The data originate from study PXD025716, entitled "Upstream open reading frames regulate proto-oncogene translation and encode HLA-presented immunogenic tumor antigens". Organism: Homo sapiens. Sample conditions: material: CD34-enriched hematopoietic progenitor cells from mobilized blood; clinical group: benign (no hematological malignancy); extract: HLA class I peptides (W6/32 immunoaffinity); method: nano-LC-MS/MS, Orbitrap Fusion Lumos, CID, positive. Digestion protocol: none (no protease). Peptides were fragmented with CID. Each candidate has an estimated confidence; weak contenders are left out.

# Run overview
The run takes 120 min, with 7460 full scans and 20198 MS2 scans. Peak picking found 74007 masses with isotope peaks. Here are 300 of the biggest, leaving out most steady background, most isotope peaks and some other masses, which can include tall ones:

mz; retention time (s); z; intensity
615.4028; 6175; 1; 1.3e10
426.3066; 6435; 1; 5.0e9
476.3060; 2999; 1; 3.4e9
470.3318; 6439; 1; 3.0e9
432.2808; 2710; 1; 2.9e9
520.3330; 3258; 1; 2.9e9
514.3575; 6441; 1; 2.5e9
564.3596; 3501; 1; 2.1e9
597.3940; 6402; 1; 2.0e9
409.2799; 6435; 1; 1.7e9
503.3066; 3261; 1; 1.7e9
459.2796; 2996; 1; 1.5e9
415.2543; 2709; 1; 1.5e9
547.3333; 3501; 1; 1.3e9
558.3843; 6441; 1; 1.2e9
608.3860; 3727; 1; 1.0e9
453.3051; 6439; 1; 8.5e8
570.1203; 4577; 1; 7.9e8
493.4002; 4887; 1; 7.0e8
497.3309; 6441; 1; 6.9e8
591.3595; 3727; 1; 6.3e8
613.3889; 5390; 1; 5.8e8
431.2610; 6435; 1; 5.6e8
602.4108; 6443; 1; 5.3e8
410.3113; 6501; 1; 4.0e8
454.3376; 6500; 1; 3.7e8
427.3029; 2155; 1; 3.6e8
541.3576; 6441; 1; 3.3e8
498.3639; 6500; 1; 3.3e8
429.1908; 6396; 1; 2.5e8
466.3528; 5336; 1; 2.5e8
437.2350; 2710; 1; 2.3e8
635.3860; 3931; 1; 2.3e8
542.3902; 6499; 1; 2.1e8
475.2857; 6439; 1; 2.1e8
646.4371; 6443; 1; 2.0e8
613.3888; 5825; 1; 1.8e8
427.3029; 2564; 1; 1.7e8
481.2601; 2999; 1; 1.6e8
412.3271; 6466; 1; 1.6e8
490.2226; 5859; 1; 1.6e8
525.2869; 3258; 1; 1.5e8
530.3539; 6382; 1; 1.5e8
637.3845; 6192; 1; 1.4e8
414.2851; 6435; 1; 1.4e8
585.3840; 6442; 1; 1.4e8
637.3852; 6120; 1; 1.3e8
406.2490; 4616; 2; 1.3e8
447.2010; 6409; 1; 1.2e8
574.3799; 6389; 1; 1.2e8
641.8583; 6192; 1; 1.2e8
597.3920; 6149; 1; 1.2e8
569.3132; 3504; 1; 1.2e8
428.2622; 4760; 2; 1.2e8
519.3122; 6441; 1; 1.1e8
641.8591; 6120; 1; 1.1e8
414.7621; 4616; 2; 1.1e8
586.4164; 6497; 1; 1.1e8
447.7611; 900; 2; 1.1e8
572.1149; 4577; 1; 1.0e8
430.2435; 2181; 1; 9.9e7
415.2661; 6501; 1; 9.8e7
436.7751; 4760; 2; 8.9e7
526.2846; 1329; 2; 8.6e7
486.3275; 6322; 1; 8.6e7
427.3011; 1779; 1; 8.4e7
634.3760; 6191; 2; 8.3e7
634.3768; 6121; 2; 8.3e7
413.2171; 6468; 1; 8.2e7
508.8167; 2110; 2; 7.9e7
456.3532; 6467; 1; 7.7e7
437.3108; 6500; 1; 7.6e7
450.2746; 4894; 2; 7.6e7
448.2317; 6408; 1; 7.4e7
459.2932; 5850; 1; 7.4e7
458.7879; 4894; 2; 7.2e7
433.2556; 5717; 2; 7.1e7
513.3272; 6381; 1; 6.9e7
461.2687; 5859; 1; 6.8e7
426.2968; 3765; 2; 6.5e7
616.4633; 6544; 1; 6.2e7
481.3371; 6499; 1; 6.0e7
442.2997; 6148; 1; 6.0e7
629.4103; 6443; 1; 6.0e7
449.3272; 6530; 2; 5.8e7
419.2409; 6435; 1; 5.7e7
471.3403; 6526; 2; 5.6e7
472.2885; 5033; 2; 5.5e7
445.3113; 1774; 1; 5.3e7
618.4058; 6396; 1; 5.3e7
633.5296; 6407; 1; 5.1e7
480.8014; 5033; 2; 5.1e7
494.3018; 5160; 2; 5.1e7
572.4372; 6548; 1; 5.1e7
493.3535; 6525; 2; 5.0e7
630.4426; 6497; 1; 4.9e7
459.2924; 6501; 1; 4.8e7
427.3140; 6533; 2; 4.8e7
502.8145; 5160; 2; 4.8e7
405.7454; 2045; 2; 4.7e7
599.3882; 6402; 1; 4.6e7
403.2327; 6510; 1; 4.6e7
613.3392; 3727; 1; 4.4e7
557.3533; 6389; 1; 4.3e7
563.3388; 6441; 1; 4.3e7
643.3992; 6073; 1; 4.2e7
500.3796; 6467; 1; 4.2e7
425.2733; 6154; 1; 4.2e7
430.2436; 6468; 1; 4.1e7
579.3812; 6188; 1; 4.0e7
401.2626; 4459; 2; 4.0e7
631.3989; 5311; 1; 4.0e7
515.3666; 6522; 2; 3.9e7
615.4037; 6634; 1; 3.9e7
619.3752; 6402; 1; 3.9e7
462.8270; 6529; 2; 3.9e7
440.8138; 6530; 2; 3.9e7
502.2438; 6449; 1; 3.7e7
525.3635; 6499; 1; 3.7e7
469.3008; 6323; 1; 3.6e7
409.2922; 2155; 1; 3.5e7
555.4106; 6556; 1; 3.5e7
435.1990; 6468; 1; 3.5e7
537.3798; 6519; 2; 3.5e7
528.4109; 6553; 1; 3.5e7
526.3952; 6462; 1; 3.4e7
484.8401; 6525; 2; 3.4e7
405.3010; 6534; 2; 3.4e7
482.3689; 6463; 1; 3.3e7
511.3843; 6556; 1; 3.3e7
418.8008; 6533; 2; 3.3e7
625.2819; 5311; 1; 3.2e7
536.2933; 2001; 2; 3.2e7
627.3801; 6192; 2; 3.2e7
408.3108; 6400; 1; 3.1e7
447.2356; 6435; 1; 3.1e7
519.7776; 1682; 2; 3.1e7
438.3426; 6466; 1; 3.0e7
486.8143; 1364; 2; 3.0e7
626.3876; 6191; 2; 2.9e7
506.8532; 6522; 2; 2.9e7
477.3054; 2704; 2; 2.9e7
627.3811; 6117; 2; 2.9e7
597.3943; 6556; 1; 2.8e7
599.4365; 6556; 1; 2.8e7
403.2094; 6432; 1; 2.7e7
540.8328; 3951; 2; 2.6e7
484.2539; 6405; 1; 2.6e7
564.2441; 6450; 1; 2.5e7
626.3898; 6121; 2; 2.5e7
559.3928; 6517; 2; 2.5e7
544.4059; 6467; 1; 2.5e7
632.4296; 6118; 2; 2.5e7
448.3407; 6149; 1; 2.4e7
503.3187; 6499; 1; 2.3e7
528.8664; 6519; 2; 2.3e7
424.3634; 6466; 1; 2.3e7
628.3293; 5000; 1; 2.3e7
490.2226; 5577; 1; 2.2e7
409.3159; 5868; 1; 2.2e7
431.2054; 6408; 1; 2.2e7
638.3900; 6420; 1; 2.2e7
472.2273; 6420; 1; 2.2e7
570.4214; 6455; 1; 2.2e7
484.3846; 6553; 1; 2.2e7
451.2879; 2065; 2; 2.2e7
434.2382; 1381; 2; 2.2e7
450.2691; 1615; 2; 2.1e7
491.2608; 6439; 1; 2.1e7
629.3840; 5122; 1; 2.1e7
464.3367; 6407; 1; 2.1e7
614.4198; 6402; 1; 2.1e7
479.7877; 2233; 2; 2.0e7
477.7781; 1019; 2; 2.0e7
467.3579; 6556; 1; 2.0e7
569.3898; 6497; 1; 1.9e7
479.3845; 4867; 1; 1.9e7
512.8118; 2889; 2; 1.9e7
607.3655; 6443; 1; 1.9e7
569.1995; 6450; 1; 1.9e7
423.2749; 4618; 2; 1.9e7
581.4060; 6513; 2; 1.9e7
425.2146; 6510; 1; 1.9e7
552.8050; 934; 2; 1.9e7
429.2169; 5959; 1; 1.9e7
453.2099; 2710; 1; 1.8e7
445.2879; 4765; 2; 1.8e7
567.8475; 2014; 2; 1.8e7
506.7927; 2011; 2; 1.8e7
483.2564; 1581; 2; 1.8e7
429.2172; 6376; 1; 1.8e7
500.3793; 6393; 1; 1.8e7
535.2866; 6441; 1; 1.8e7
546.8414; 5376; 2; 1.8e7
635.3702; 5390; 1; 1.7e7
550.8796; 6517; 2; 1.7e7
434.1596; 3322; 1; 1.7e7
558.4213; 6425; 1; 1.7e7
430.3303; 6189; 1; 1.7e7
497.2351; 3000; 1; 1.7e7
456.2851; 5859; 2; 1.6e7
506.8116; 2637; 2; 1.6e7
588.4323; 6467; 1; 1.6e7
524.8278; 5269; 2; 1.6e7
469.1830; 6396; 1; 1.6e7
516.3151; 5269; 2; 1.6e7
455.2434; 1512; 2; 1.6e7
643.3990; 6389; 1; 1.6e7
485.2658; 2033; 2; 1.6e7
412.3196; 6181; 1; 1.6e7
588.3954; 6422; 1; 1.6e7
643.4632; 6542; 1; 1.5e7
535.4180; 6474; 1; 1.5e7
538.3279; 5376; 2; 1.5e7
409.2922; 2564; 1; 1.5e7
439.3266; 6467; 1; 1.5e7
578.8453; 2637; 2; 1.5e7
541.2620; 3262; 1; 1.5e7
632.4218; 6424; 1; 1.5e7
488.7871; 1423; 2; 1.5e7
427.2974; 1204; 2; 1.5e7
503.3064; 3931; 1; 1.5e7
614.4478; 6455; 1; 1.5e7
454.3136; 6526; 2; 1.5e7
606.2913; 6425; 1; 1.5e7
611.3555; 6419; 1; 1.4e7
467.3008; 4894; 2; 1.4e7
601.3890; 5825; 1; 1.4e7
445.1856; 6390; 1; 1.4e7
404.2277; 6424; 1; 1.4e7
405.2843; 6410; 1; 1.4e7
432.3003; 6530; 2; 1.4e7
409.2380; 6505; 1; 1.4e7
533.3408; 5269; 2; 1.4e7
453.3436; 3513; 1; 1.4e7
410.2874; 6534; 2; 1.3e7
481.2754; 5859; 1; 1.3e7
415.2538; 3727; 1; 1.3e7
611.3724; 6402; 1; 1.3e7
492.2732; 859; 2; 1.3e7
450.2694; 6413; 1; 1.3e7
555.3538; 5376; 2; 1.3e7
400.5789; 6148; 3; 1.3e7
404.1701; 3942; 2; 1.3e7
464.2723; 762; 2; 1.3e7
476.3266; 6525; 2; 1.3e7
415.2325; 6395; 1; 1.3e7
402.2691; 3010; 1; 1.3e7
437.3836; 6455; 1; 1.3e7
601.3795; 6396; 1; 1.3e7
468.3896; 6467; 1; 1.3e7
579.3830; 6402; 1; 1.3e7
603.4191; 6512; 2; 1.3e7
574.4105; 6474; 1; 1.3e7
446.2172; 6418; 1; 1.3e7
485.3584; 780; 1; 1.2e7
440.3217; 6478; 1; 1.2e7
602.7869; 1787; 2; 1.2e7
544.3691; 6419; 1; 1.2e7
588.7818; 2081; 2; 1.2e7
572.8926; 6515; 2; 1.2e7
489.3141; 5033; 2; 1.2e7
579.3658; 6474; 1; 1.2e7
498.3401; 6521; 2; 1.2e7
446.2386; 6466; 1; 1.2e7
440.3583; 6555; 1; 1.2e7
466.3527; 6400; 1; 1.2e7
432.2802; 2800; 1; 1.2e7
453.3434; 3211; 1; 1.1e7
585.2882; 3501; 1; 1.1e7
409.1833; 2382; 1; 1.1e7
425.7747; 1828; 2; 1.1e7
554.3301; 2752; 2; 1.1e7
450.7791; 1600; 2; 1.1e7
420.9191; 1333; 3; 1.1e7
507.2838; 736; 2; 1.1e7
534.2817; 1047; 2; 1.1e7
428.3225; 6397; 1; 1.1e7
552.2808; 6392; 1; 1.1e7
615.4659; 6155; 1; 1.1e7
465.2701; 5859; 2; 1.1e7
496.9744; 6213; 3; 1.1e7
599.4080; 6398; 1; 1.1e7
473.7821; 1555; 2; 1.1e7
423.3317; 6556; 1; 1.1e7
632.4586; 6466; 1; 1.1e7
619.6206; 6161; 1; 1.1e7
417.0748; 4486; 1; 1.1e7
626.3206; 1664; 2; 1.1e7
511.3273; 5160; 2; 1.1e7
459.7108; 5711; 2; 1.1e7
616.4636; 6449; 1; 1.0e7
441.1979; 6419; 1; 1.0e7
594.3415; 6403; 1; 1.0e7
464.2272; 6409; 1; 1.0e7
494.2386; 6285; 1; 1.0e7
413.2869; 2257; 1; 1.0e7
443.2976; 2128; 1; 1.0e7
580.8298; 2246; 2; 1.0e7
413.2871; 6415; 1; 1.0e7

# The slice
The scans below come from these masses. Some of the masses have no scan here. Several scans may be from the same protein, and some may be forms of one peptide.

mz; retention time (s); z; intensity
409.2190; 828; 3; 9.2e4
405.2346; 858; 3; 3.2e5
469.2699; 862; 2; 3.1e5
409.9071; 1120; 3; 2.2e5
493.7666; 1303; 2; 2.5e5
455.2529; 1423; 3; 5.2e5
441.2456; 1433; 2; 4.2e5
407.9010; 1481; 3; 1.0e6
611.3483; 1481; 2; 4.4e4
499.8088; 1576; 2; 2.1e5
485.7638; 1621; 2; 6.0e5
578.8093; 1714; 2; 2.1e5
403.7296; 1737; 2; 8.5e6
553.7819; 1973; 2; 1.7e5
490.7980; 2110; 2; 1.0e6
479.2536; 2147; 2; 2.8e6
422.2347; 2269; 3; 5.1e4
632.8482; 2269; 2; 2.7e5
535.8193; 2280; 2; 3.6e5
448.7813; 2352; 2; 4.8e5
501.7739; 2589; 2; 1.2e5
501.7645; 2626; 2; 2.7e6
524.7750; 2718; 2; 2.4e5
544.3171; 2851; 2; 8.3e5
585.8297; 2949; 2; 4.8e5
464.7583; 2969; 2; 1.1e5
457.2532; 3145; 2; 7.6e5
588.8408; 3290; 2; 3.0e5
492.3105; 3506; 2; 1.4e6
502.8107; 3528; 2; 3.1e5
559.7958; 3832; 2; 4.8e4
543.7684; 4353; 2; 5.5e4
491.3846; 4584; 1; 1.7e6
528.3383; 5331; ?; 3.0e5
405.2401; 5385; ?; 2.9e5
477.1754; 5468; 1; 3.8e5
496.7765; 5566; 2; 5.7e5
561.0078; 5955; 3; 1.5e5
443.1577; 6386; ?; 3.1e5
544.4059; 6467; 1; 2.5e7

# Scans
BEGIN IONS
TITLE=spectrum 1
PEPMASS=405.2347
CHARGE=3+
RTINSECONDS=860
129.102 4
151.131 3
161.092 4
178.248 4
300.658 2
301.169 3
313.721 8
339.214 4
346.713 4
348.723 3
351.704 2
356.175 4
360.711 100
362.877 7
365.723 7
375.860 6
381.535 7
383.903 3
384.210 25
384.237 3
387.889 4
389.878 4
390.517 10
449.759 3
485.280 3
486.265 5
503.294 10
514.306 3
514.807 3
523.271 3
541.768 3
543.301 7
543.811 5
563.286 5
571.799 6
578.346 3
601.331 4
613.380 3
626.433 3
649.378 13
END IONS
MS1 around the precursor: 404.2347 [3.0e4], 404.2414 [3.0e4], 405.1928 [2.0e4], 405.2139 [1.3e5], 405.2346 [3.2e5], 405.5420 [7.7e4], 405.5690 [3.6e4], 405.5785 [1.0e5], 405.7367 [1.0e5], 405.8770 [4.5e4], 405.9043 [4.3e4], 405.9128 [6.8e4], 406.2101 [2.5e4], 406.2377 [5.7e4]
Marked peaks:
y5++ 313.721
y9++ 543.301
y1-H2O 129.102
y5 626.433
Hits:
1. KSNEEPLLRK | uncertain

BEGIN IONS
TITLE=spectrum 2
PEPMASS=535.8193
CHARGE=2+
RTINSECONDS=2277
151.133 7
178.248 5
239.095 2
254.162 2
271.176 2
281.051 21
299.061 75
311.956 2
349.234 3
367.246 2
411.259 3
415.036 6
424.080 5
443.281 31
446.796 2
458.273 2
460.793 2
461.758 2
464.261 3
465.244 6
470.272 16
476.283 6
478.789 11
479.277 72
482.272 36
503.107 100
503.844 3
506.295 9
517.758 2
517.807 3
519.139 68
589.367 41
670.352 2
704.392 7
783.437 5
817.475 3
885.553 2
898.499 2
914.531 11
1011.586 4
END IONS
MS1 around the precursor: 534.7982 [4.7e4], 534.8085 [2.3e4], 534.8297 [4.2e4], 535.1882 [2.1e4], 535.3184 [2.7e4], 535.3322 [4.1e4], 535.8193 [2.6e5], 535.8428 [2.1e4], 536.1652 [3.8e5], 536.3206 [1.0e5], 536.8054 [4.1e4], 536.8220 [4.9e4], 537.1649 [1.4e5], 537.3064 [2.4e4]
Marked peaks:
y5 589.367
b4 482.272
b8++ 470.272
y8 914.531
y6 704.392
b4-NH3 465.244
b7 783.437
b3-H2O 349.234
b4-H2O 464.261
y7 817.475
b6 670.352
y2-NH3 271.176
internal TSLR 458.273
b2 254.162
b3 367.246
b8-NH3++ 461.758
Hits:
1. RPLDTSLRL | secure

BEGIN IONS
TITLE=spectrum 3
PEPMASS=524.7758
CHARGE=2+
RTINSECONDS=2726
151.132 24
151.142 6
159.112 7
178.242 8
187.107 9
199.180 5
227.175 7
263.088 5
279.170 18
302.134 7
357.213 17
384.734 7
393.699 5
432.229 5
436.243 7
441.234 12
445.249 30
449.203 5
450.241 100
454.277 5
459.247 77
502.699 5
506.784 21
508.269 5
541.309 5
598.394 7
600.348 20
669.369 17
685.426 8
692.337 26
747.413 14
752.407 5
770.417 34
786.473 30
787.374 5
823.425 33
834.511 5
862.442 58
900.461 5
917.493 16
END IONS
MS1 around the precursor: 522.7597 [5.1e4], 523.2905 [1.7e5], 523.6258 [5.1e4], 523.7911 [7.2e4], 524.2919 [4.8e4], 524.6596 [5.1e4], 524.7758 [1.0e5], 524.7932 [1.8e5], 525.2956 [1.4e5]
Marked peaks:
y7 862.442
b6 692.337
y5 600.348
y3 357.213
y6 747.413
b2 187.107
a2 159.112
b3 302.134
b4 449.203
Hits:
1. SVDFSRPQL | secure
Likely co-fragmented peptide: SPRLSQTFL, 2+, precursor 524.79. Ions: y2 279.170, b4 454.277, b5 541.309, b6 669.369, b7 770.417

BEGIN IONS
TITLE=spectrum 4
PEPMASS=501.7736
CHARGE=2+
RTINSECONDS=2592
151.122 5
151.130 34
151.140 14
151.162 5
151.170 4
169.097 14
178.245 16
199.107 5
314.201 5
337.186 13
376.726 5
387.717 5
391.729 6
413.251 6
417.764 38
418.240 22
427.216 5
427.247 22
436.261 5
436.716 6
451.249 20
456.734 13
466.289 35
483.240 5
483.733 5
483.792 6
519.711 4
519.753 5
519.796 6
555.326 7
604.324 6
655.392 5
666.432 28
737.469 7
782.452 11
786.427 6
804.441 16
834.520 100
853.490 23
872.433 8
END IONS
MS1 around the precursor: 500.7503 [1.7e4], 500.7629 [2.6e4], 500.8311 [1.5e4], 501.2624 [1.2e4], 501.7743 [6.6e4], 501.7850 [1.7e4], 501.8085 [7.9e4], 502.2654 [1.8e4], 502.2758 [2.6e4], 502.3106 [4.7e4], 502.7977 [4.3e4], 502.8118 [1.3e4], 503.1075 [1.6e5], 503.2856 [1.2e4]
Marked peaks:
b8 853.490
b8-H2O++ 418.240
b8++ 427.247
y8++ 451.249
y7 804.441
b7 782.452
b5 555.326
b7++ 391.729
y5 604.324
y7-H2O 786.427
b2 199.107
Hits:
1. TPSIRNLAM | secure

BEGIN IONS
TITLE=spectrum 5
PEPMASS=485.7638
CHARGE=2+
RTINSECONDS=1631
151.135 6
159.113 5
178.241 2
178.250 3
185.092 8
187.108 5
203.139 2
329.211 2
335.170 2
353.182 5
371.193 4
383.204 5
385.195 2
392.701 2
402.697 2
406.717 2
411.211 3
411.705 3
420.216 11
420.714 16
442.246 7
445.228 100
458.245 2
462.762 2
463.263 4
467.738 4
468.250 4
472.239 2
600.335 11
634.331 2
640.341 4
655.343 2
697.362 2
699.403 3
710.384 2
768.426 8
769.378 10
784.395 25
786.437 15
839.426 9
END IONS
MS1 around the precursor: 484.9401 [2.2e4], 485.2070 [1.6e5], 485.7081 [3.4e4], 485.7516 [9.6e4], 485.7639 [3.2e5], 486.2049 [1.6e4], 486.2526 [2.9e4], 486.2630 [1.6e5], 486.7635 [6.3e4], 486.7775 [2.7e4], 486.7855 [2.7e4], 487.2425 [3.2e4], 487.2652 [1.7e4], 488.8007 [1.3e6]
Marked peaks:
y7 786.437
y5 600.335
b8++ 420.216
b8 839.426
b2 185.092
y7-H2O 768.426
y8++ 442.246
b4-H2O 353.182
b4 371.193
b8-NH3++ 411.705
b8-H2O++ 411.211
y6 699.403
b7 710.384
y4 472.239
Hits:
1. SPSVKPNEL | secure

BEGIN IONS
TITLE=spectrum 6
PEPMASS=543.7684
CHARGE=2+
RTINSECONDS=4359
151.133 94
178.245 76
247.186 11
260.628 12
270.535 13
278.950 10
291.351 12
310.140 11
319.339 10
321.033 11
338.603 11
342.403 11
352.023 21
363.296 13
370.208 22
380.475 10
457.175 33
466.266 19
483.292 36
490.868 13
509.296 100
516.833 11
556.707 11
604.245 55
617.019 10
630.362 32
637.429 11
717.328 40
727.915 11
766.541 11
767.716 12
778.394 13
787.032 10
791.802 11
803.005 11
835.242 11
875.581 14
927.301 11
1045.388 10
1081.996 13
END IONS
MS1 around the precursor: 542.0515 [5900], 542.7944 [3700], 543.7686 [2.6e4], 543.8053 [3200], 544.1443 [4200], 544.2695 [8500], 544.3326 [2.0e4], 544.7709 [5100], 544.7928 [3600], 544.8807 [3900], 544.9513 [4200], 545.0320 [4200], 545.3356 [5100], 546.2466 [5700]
Marked peaks:
y4 604.245
y5 717.328
b5 483.292
y3 457.175
b6 630.362
b4 370.208
b5-NH3 466.266
y2 310.140
Hits:
1. GLAQIFM[Oxidation]QY | secure

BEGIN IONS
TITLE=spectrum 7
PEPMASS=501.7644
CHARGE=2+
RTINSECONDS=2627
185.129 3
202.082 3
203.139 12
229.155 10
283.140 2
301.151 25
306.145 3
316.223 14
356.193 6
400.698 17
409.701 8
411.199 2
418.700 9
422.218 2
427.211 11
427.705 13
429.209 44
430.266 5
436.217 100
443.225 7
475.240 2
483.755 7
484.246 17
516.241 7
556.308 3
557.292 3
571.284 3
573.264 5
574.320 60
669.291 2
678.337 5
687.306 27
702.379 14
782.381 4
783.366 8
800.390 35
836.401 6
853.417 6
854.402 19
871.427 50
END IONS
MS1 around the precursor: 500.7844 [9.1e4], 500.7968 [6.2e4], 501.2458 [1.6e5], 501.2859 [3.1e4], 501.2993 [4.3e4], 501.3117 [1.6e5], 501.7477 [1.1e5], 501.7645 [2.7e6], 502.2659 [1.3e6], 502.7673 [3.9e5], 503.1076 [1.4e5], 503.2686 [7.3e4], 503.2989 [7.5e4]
Marked peaks:
y6 574.320
b9 871.427
b4 429.209
b8 800.390
b7 687.306
b3 301.151
b9-NH3 854.402
y7 702.379
y3 316.223
y2 203.139
b8-NH3 783.366
b5 516.241
internal GNLA 356.193
b9-H2O 853.417
b6 573.264
y4 430.266
b8-H2O 782.381
y2-H2O 185.129
b2 202.082
y6-H2O 556.308
y6-NH3 557.292
b7-H2O 669.291
b4-H2O 411.199
b3-H2O 283.140
Hits:
1. NSVQSGNLAL | secure

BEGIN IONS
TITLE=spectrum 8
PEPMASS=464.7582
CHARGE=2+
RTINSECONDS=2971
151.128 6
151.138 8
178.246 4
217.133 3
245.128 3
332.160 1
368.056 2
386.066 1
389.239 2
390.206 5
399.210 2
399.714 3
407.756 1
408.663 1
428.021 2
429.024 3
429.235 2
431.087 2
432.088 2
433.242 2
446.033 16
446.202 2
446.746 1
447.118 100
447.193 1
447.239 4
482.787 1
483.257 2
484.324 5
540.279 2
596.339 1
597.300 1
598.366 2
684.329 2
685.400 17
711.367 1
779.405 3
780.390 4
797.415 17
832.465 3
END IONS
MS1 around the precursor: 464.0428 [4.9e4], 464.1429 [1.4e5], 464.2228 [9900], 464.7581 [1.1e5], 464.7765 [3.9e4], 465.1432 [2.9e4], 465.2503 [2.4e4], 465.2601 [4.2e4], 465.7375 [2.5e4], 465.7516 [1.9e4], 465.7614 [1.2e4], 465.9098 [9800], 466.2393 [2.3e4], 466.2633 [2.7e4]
Marked peaks:
b8 797.415
b8-NH3 780.390
b8-H2O 779.405
y4 389.239
b5 540.279
b7 684.329
b6 597.300
Hits:
1. LPNNTGSIL | favoured
2. INPNTSGIL | outside chance
Different peptides fit this precursor.

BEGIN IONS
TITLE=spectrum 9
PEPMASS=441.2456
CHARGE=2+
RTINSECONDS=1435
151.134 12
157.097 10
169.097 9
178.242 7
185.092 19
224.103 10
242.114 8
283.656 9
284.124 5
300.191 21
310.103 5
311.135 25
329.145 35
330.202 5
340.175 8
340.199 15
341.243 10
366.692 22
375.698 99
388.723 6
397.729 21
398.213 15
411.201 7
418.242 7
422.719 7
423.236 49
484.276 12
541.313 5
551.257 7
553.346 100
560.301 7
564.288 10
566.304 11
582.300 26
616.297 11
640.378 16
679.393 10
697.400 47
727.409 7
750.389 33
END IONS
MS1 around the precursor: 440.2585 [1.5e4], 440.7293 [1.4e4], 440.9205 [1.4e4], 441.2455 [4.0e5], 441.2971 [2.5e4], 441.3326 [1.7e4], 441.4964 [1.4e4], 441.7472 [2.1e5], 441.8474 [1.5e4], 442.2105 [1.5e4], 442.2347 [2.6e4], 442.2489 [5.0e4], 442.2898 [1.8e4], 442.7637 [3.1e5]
Marked peaks:
y5 553.346
b8++ 375.698
y7 697.400
b4 329.145
b8 750.389
b6 582.300
b4-H2O 311.135
b8-H2O++ 366.692
y8++ 397.729
y3 300.191
b2 185.092
y6 640.378
internal GSPR 398.213
y7-H2O++ 340.199
b3-H2O 224.103
a2 157.097
b6-H2O 564.288
y7-H2O 679.393
internal PA 169.097
b3 242.114
y8-H2O++ 388.723
Hits:
1. SPGSPRPAL | probable

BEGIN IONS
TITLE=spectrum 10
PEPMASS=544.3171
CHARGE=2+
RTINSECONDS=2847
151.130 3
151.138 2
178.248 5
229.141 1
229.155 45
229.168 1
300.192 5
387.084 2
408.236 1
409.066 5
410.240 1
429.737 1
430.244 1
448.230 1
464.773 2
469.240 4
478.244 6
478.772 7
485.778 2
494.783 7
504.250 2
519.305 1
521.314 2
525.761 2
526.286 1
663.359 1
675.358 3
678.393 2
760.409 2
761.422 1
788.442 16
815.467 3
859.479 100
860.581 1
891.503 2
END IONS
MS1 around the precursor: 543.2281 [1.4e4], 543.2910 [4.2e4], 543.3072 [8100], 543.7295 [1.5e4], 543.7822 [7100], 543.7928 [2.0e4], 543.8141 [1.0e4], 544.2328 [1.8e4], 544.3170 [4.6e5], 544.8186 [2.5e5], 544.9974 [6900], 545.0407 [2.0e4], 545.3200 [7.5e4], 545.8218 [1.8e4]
Marked peaks:
b9 859.479
y2 229.155
b8 788.442
y10++ 494.783
b10++ 478.772
y3 300.192
b7 675.358
y9 891.503
y7 678.393
b9++ 430.244
internal PNVH 448.230
b4 410.240
Hits:
1. VPNVHGALAPL | secure

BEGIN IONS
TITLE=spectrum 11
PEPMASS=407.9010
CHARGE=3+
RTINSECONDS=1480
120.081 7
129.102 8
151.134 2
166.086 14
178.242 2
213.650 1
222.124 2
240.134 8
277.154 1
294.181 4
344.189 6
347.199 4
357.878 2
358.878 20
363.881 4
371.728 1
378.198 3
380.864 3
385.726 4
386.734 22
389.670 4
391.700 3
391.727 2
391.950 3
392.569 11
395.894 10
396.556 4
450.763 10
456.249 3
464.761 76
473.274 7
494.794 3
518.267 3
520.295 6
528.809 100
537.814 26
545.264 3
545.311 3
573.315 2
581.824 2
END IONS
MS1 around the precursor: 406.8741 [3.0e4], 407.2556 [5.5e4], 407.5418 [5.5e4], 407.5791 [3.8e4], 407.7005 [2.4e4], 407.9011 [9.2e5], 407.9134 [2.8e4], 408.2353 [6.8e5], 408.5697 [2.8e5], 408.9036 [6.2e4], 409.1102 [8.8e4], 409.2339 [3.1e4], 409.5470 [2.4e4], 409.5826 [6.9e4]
Marked peaks:
b9++ 528.809
b8++ 464.761
y1 166.086
immonium F 120.081
b9-NH3++ 520.295
b6++ 344.189
y2 294.181
y6++ 347.199
b8-NH3++ 456.249
b7-H2O++ 391.727
b3++ 213.650
y2-NH3 277.154
Hits:
1. RLRCASIQKF | secure

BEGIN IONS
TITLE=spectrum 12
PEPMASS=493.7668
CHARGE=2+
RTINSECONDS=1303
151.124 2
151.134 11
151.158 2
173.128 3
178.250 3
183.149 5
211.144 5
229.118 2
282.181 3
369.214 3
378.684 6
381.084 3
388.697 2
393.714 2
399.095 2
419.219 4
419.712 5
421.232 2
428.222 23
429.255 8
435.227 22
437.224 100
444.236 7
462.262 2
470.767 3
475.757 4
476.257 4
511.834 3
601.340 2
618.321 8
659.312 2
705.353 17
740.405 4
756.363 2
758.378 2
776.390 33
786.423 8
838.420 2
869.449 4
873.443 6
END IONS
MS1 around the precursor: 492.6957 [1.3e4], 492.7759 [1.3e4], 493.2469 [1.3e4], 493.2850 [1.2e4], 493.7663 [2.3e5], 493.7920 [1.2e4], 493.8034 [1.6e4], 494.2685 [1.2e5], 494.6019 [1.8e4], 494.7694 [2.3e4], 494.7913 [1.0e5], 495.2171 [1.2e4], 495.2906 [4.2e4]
Marked peaks:
y9++ 437.224
y8 776.390
y9-H2O++ 428.222
b9++ 435.227
y7 705.353
y6 618.321
y9 873.443
b2 211.144
a2 183.149
b8 740.405
b9 869.449
b3 282.181
b4 369.214
y2-H2O 229.118
y8++ 388.697
y8-H2O 758.378
Hits:
1. LPASGRSAEV | secure

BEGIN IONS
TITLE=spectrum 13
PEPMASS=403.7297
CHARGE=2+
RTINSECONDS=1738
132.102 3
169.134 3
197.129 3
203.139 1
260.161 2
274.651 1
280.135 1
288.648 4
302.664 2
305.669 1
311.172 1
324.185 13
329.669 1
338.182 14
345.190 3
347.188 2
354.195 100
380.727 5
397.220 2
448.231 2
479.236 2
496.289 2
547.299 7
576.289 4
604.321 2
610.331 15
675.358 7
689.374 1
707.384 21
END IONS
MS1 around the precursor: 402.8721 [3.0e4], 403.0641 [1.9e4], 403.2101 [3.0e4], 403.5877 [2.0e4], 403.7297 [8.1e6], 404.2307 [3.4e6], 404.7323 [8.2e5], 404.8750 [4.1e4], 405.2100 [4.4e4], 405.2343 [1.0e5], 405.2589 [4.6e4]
Compared with scan 10, the neutral mass is about 281.17 Da lighter. The peaks in common include that scan's b7. Shifted by that mass, divided by the ion's charge: scan 10's b10++ to 338.182 (b7++ here), y7 to 397.220 (y4 here), y9 to 610.331 (y6 here), y10++ to 354.195 (y7++ here).
Marked peaks:
y7++ 354.195
y7 707.384
y6 610.331
b7++ 338.182
b5 547.299
b7 675.358
internal PNVHGA 576.289
b2 197.129
a2 169.134
y1 132.102
y4 397.220
y3 260.161
b6 604.321
internal PNVH 448.231
y5 496.289
b6++ 302.664
b3 311.172
b7-NH3++ 329.669
y2 203.139
y6++ 305.669
Hits:
1. VPNVHGAL | secure

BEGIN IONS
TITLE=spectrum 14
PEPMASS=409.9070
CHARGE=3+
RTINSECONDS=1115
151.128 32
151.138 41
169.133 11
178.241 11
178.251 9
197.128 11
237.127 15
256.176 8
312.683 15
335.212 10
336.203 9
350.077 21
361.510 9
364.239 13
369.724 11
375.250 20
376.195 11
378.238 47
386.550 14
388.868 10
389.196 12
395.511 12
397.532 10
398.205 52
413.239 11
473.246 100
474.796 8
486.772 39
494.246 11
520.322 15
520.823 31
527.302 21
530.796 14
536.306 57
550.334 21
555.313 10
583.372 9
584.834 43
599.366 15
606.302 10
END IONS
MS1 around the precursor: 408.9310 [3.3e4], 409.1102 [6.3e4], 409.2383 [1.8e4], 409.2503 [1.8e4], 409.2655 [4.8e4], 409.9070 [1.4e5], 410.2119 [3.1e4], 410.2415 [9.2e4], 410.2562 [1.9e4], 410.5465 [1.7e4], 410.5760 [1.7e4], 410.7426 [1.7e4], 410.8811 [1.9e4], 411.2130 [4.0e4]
Marked peaks:
y5 473.246
y10++ 536.306
b6++ 378.238
y9++ 486.772
b10++ 527.302
a3 375.250
y5++ 237.127
b5 599.366
y4 376.195
internal PV 197.128
internal PV-CO 169.133
b6-NH3++ 369.724
y8++ 413.239
b2 256.176
Hits:
1. RVFPVRPGSGR | secure

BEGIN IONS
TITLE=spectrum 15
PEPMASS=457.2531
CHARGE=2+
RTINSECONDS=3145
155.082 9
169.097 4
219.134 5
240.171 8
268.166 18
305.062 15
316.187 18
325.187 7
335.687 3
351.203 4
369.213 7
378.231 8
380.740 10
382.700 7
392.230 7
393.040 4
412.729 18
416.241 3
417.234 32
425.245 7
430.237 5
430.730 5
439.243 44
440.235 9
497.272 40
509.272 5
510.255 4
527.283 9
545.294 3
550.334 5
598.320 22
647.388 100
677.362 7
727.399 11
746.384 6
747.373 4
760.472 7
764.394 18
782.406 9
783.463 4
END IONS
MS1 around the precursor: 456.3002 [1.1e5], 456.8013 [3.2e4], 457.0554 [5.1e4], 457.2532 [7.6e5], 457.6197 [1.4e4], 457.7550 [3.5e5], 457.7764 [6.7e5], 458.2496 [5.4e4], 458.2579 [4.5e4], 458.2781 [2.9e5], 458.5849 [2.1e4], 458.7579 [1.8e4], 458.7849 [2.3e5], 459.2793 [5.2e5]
Marked peaks:
b5 497.272
y4 417.234
b6 598.320
y3 316.187
b8-H2O 764.394
y7-H2O 727.399
y5-H2O 527.283
b8 782.406
b4 369.213
b7-H2O 677.362
y2 219.134
b4-H2O 351.203
b2 169.097
y5 545.294
Hits:
1. APSIQTPSL | probable
Likely co-fragmented peptide: GPLPPHLAL, 2+, precursor 457.78. Ions: b2 155.082, b3 268.166, y5 550.334, y6 647.388, y7 760.472

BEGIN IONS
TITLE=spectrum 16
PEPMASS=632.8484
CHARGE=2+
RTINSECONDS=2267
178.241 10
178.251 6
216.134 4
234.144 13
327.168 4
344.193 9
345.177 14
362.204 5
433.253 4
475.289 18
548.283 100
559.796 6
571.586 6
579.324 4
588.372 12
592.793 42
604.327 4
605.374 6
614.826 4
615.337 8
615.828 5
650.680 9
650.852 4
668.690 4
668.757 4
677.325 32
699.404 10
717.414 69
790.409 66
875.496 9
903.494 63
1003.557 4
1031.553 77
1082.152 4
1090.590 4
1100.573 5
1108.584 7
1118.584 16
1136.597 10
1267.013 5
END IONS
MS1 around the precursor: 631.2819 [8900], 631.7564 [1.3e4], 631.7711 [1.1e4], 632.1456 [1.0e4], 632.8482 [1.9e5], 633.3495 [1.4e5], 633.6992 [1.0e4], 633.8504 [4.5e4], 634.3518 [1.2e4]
Marked peaks:
b4 548.283
b8 1031.553
y6 717.414
b6 790.409
b7 903.494
b5 677.325
y4 475.289
b9 1118.584
y3-NH3 345.177
y2 234.144
y5 588.372
y6-H2O 699.404
y3-H2O 344.193
a7 875.496
y9 1108.584
b9++ 559.796
b9-H2O 1100.573
y3 362.204
y2-H2O 216.134
a9 1090.590
b3 433.253
a8 1003.557
Hits:
1. RIYDEILQSK | secure

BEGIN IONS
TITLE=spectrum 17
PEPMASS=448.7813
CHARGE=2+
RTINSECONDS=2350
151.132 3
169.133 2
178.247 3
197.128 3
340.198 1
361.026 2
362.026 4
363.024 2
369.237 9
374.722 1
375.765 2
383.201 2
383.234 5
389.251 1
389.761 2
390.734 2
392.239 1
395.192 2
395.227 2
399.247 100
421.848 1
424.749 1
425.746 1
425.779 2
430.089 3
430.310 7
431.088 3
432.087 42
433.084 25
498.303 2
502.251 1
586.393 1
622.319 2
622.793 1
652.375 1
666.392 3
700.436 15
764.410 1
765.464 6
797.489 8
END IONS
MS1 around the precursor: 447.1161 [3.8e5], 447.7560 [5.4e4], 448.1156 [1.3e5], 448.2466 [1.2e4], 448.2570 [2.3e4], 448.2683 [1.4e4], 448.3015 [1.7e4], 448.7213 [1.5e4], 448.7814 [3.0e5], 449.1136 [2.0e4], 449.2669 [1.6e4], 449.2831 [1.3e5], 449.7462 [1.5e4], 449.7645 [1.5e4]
Marked peaks:
y8++ 399.247
y7 700.436
y8 797.489
b8 765.464
b8++ 383.234
b7 666.392
b2 197.128
y8-NH3++ 390.734
a2 169.133
y6 586.393
b8-NH3++ 374.722
internal PNK 340.198
Hits:
1. VPNKLGGVL | secure

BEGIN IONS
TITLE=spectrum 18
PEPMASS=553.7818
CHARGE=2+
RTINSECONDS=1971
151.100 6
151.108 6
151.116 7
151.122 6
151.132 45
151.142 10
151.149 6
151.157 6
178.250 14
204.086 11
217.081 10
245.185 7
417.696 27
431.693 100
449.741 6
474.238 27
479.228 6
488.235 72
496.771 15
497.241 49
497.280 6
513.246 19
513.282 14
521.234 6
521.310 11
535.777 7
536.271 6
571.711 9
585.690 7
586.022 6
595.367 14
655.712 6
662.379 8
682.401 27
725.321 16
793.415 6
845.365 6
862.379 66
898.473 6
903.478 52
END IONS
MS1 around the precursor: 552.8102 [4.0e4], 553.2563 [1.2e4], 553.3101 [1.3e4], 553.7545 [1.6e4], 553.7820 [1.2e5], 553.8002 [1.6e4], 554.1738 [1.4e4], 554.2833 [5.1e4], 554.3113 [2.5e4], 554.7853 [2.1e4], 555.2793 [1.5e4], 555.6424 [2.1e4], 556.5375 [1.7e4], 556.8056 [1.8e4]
Marked peaks:
b8++ 431.693
b9++ 488.235
b8 862.379
y6 682.401
b7 725.321
y5 595.367
internal SE 217.081
y2 245.185
y8++ 449.741
y8 898.473
b9-H2O++ 479.228
Hits:
1. [Gln->pyro-Glu]-QPSESGRHLL | secure

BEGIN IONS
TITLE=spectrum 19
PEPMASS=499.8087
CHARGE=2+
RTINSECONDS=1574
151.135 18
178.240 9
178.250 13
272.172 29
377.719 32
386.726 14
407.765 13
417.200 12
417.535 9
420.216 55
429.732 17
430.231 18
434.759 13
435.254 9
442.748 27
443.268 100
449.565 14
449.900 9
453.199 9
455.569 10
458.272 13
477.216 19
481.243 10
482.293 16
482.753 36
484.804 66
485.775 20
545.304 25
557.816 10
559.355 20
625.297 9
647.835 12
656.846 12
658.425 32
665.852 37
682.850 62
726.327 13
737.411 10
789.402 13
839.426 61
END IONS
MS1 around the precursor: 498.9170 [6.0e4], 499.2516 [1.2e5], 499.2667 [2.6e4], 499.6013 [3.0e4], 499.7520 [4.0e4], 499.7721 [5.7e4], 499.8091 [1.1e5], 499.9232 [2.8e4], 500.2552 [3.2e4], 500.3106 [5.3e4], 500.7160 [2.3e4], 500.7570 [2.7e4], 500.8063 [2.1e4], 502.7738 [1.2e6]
Marked peaks:
y6 658.425
b7++ 377.719
y5 559.355
y7++ 407.765
b7-NH3 737.411
Hits:
1. SPRVTGRLL | probable

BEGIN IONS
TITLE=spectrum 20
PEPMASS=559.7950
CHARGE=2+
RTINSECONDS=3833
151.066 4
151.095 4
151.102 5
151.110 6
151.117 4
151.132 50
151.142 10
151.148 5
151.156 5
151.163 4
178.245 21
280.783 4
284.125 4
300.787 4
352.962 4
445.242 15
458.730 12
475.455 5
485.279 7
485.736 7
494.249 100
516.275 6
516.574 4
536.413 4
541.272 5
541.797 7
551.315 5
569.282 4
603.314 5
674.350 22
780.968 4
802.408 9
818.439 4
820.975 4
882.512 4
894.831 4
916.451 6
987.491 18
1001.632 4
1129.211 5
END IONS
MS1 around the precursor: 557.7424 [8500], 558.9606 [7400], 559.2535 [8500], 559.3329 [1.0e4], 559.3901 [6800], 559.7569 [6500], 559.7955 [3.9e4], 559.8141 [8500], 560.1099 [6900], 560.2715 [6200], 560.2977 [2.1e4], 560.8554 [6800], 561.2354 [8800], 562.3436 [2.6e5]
Marked peaks:
b7 674.350
b10 987.491
b4 445.242
b8 802.408
b9 916.451
y5 516.275
b6 603.314
Hits:
1. FPSISAAQNAL | secure

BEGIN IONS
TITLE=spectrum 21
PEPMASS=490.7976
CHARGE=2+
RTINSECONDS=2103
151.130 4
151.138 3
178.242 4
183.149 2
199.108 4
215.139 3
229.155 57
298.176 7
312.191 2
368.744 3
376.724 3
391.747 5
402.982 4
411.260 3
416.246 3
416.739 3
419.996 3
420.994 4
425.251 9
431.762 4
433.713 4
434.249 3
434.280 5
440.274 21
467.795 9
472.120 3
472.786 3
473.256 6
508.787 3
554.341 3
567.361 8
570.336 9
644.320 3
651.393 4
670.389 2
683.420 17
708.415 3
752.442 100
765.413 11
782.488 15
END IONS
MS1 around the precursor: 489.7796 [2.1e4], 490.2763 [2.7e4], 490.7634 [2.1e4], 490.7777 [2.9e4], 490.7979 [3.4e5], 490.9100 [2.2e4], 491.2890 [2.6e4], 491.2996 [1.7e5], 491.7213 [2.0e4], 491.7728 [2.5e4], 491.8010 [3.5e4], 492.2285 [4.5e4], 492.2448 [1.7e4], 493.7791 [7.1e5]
Marked peaks:
b7 752.442
y2 229.155
y8++ 440.274
y6 683.420
y7 782.488
b8++ 425.251
y5 570.336
b5 567.361
b3 298.176
y7++ 391.747
b2 199.108
y8-NH3++ 431.762
internal PVLRGQ 651.393
b7++ 376.724
b4 411.260
b8-H2O++ 416.246
b8-NH3++ 416.739
Hits:
1. TPVLRGQPI | secure

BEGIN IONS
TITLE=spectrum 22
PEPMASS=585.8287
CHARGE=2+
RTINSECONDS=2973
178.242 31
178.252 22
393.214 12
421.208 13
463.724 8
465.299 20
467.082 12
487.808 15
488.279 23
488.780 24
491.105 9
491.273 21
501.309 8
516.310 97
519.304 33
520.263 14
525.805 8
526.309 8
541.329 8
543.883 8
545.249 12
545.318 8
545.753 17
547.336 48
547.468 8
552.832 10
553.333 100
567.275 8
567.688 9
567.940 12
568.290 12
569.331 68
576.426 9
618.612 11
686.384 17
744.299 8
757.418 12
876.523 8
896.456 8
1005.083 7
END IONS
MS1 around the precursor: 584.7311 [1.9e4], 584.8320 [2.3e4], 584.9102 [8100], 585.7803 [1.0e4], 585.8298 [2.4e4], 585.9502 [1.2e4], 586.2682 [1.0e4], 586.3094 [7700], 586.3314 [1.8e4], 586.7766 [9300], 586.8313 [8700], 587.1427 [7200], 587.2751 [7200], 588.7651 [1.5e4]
Marked peaks: none made
Hits: unknown

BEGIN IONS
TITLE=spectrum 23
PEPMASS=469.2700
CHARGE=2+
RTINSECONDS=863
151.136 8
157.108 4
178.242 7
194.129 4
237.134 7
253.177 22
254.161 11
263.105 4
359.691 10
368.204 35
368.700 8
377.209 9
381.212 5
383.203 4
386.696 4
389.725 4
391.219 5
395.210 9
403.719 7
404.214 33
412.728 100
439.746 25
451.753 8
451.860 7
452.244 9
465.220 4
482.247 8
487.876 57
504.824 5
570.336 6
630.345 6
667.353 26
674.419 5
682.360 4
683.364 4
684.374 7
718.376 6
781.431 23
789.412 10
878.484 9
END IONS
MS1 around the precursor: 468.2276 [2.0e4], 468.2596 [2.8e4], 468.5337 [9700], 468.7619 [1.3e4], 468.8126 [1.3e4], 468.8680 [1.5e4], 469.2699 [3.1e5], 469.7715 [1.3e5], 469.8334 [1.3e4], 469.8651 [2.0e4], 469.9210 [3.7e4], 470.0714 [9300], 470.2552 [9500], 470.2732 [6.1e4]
Marked peaks:
b3 368.204
y7-NH3 667.353
y8 781.431
b2 254.161
b7-NH3++ 359.691
b8-NH3 789.412
b8-NH3++ 395.210
b5 482.247
y7 684.374
b8++ 403.719
b2-NH3 237.134
y6 570.336
b7-NH3 718.376
y8++ 391.219
b5-NH3 465.220
Hits:
1. RPNGGPRAL | secure

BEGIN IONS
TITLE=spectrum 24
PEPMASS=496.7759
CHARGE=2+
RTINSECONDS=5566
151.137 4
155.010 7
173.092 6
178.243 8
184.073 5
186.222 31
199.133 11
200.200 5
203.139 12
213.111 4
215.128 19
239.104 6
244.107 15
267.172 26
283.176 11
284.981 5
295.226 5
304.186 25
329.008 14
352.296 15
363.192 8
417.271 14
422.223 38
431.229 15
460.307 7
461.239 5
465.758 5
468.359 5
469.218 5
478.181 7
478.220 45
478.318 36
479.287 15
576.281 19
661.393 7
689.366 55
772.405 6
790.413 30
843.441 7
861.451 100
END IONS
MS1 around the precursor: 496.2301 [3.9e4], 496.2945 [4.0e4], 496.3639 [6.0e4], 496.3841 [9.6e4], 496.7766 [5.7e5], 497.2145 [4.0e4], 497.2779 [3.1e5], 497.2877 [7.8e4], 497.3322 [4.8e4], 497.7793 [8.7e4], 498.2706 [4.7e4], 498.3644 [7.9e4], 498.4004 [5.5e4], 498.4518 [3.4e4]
Marked peaks:
b8 861.451
b6 689.366
b7 790.413
y3 304.186
b5 576.281
y4 417.271
y2 203.139
y6 661.393
b8-H2O 843.441
b7-H2O 772.405
internal TA 173.092
Hits:
1. SPFPFLTAL | secure

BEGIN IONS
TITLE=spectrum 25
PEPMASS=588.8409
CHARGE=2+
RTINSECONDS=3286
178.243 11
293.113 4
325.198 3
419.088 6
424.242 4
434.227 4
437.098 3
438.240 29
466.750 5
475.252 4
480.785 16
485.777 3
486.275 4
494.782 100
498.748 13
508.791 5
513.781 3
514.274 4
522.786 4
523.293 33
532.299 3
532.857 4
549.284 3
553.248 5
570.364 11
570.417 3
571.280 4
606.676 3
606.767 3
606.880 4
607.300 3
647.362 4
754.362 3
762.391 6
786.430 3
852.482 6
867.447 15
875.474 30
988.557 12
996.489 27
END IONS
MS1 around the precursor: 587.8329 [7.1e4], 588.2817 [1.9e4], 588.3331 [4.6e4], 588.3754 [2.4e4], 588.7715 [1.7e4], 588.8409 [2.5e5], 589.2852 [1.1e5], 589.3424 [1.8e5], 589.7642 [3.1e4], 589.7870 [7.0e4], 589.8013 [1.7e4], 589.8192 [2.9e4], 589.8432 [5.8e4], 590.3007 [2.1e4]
Marked peaks:
b9++ 494.782
b10++ 523.293
b8 875.474
b8++ 438.240
b9 988.557
y8 852.482
b7 762.391
b6 647.362
b3 325.198
b9-H2O++ 485.777
Hits:
1. APRPPQDLIGL | secure

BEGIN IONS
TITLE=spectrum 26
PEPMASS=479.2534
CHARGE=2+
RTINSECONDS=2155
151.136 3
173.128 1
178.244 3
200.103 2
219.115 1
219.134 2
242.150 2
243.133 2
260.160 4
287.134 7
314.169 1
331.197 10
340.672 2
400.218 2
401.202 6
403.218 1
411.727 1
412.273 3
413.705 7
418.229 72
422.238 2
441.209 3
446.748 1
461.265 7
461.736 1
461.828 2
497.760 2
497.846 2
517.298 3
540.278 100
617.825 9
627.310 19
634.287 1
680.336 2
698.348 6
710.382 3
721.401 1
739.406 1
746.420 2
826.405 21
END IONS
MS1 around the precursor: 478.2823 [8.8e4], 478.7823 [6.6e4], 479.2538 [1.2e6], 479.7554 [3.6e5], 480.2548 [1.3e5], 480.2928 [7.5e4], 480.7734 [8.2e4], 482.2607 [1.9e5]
Marked peaks:
b5 540.278
y4 418.229
b8 826.405
b6 627.310
y3 331.197
internal SAQ 287.134
b7 698.348
y4-NH3 401.202
y2 260.160
y5 517.298
b4 441.209
y4-H2O 400.218
y2-NH3 243.133
internal AQ 200.103
y2-H2O 242.150
b7-H2O 680.336
y3-NH3 314.169
Hits:
1. SPQQVSAQL | secure

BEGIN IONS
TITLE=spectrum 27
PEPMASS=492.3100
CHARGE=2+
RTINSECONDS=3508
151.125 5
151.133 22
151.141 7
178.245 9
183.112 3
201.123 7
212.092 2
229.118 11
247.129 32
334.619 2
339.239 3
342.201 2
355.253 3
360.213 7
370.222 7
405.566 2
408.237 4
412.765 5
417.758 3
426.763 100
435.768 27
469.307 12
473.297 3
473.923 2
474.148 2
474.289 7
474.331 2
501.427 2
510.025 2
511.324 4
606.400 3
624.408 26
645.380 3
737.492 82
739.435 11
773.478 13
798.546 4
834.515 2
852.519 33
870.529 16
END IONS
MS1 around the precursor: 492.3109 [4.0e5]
Marked peaks:
b8++ 426.763
b7 737.492
b8 852.519
y2 247.129
y8++ 435.768
b6 624.408
y8 870.529
y7 773.478
y2-H2O 229.118
y3 360.213
b5 511.324
b3 339.239
b8-H2O++ 417.758
y6 645.380
b6-H2O 606.400
y4 473.297
b8-H2O 834.515
y3-H2O 342.201
Hits:
1. LPKATILDL | secure

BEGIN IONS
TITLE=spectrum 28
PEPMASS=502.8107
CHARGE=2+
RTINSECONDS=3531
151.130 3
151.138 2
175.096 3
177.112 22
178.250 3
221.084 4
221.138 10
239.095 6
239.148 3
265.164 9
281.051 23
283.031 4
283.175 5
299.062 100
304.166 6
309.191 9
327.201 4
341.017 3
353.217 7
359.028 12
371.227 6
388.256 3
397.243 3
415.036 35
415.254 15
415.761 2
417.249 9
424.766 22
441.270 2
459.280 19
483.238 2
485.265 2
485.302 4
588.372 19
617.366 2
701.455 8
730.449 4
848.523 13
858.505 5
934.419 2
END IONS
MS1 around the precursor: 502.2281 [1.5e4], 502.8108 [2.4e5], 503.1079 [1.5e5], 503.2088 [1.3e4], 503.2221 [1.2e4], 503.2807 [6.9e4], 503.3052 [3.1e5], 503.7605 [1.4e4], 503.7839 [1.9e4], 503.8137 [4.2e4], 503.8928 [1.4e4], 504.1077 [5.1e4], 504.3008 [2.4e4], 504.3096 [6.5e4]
Marked peaks:
y7++ 424.766
y5 588.372
y7 848.523
b4 417.249
y6 701.455
y3-NH3 371.227
b3 304.166
b8 858.505
b7 730.449
y3 388.256
b6 617.366
y7-H2O++ 415.761
Hits:
1. GVFLSLIQK | secure

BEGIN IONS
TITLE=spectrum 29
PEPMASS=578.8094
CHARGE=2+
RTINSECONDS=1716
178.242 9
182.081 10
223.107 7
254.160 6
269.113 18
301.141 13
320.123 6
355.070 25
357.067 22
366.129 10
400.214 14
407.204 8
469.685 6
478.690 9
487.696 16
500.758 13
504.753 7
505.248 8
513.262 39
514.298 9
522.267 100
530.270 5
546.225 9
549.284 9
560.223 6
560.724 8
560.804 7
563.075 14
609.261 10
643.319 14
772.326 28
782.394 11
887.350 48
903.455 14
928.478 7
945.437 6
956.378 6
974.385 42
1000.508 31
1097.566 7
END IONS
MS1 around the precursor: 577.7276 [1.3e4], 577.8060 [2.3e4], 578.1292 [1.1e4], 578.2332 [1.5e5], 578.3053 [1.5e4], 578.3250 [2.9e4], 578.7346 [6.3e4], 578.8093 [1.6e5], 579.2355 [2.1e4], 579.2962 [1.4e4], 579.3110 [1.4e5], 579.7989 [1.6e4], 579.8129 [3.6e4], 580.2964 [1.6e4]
Marked peaks:
b8++ 513.262
y8 1000.508
b5 643.319
y7 903.455
b6++ 400.214
y8++ 500.758
b6-NH3 782.394
y4 514.298
b2 254.160
Hits:
1. RPPYERPEL | secure

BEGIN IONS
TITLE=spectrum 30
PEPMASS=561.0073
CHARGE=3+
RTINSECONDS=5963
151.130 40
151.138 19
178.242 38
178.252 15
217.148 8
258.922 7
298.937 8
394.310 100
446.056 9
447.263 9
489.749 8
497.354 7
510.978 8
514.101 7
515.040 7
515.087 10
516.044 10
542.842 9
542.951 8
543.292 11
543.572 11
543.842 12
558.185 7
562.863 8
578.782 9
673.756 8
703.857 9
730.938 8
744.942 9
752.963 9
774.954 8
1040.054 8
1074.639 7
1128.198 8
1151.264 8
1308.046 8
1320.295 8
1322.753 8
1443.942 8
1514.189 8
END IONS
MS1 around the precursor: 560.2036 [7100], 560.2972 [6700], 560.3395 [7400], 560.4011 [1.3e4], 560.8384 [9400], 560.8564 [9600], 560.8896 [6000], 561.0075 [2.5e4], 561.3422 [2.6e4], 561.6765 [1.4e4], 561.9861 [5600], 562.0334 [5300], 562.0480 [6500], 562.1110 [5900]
Marked peaks: none made
Hits: no peptide assigned

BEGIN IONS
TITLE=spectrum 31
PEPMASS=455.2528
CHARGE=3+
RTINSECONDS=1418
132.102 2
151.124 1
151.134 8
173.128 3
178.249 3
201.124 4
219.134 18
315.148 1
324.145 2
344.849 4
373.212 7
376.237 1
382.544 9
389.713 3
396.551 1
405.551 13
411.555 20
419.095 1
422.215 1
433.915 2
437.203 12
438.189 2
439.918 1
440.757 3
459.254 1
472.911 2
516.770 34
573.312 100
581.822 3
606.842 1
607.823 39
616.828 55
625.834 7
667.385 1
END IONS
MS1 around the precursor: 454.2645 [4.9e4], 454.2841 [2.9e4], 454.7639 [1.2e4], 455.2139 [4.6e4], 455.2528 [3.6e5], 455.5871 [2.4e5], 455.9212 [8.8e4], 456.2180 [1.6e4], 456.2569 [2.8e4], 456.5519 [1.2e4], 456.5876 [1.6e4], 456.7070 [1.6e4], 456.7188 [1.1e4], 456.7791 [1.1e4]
Marked peaks:
b9++ 573.312
b10++ 616.828
b10-H2O++ 607.823
b8++ 516.770
y2 219.134
y10++ 625.834
y2-H2O 201.124
y1 132.102
b7++ 459.254
Hits:
1. IPRRQEHDISL | secure

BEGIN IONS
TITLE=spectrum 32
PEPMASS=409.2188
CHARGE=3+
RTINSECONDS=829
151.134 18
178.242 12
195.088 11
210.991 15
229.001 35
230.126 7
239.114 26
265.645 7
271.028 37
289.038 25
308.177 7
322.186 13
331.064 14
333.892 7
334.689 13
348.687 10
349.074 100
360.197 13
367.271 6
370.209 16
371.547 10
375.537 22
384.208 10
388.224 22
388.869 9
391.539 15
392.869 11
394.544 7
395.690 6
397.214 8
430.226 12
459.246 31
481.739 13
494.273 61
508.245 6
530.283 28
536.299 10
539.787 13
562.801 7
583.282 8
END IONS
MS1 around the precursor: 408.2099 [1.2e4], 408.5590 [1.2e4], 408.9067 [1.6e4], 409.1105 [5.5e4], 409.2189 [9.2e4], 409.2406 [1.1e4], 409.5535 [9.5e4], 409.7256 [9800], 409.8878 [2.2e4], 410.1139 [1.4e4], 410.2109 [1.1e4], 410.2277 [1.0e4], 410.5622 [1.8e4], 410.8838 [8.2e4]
Marked peaks:
y8++ 494.273
y3 459.246
y4 530.283
b2 239.114
y9+++ 375.537
y2 322.186
y7++ 430.226
b7++ 384.208
b6++ 348.687
b5 583.282
y3++ 230.126
y4++ 265.645
y9++ 562.801
Hits:
1. THKSEIAHRF | secure

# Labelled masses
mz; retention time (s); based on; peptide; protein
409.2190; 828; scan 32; THKSEIAHRF; ALB of Bos taurus, a contaminant
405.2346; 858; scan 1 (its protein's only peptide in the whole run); KSNEEPLLRK (uncertain); RRM2B, if the peptide is right (rests on one peptide)
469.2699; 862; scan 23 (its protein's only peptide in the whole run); RPNGGPRAL; HOXB4 (rests on one peptide)
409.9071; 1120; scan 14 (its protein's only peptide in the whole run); RVFPVRPGSGR; ATPAF1 (rests on one peptide)
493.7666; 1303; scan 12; LPASGRSAEV; TAPBP
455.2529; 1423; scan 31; IPRRQEHDISL; SYMPK
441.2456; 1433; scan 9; SPGSPRPAL; -
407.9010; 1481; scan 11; RLRCASIQKF; ALB of Bos taurus, a contaminant
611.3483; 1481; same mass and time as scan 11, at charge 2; RLRCASIQKF; ALB of Bos taurus, a contaminant
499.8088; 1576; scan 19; SPRVTGRLL; GRWD1
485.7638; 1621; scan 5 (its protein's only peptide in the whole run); SPSVKPNEL; ZNF638 (rests on one peptide)
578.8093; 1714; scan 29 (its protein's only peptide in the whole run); RPPYERPEL; COASY (rests on one peptide)
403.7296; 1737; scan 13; VPNVHGAL; PTBP1
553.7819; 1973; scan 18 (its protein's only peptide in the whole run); [Gln->pyro-Glu]-QPSESGRHLL; VSIR (rests on one peptide)
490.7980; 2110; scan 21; TPVLRGQPI; PTBP1
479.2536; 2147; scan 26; SPQQVSAQL; QRICH1
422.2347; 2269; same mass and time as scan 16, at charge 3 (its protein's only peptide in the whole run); RIYDEILQSK; CD84 (rests on one peptide)
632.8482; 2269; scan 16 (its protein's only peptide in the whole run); RIYDEILQSK; CD84 (rests on one peptide)
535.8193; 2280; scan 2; RPLDTSLRL; SOCS3
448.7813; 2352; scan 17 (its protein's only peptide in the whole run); VPNKLGGVL; MT-CYB (rests on one peptide)
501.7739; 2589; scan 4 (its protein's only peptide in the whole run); TPSIRNLAM; SIAH2 (rests on one peptide)
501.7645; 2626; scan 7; NSVQSGNLAL; PTBP1
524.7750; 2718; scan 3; SVDFSRPQL; HNRNPUL2
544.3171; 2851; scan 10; VPNVHGALAPL; PTBP1
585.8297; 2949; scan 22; unknown; -
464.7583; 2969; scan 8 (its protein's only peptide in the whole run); LPNNTGSIL (uncertain); JARID2, if the peptide is right (rests on one peptide)
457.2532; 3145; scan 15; APSIQTPSL; QRICH1
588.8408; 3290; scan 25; APRPPQDLIGL; SYMPK
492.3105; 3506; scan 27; LPKATILDL; LRRC59
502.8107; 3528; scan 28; GVFLSLIQK; SBNO2
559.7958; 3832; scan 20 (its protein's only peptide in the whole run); FPSISAAQNAL; R3HDM1 (rests on one peptide)
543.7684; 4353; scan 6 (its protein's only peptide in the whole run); GLAQIFM[Oxidation]QY; VPS11 (rests on one peptide)
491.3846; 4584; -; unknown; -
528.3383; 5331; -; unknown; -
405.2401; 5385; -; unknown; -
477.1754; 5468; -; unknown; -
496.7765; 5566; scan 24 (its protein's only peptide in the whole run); SPFPFLTAL; RPAP1 (rests on one peptide)
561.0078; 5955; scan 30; unknown; -
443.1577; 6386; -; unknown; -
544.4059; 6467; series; probably an ethoxylated polymer, one of a series 44.026 Da apart in neutral mass; -

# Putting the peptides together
- Scans 7, 10, 13 and 21: 4 peptides of Polypyrimidine tract-binding protein 1 (PTBP1, P26599). These scans cover residues 118-126, 155-164 and 327-337 of its 557 residues.
- Scans 11 and 32: 2 peptides of Albumin (ALB, P02769, Bos taurus), a common contaminant. These scans cover residues 26-35 and 220-229 of its 607 residues.
- Scans 15 and 26: 2 peptides of Transcriptional regulator QRICH1 (QRICH1, Q2TAL8). These scans cover residues 111-119 and 148-156 of its 776 residues.
- Scans 25 and 31: 2 peptides of Symplekin (SYMPK, Q92797). These scans cover residues 203-213 and 1131-1141 of its 1274 residues.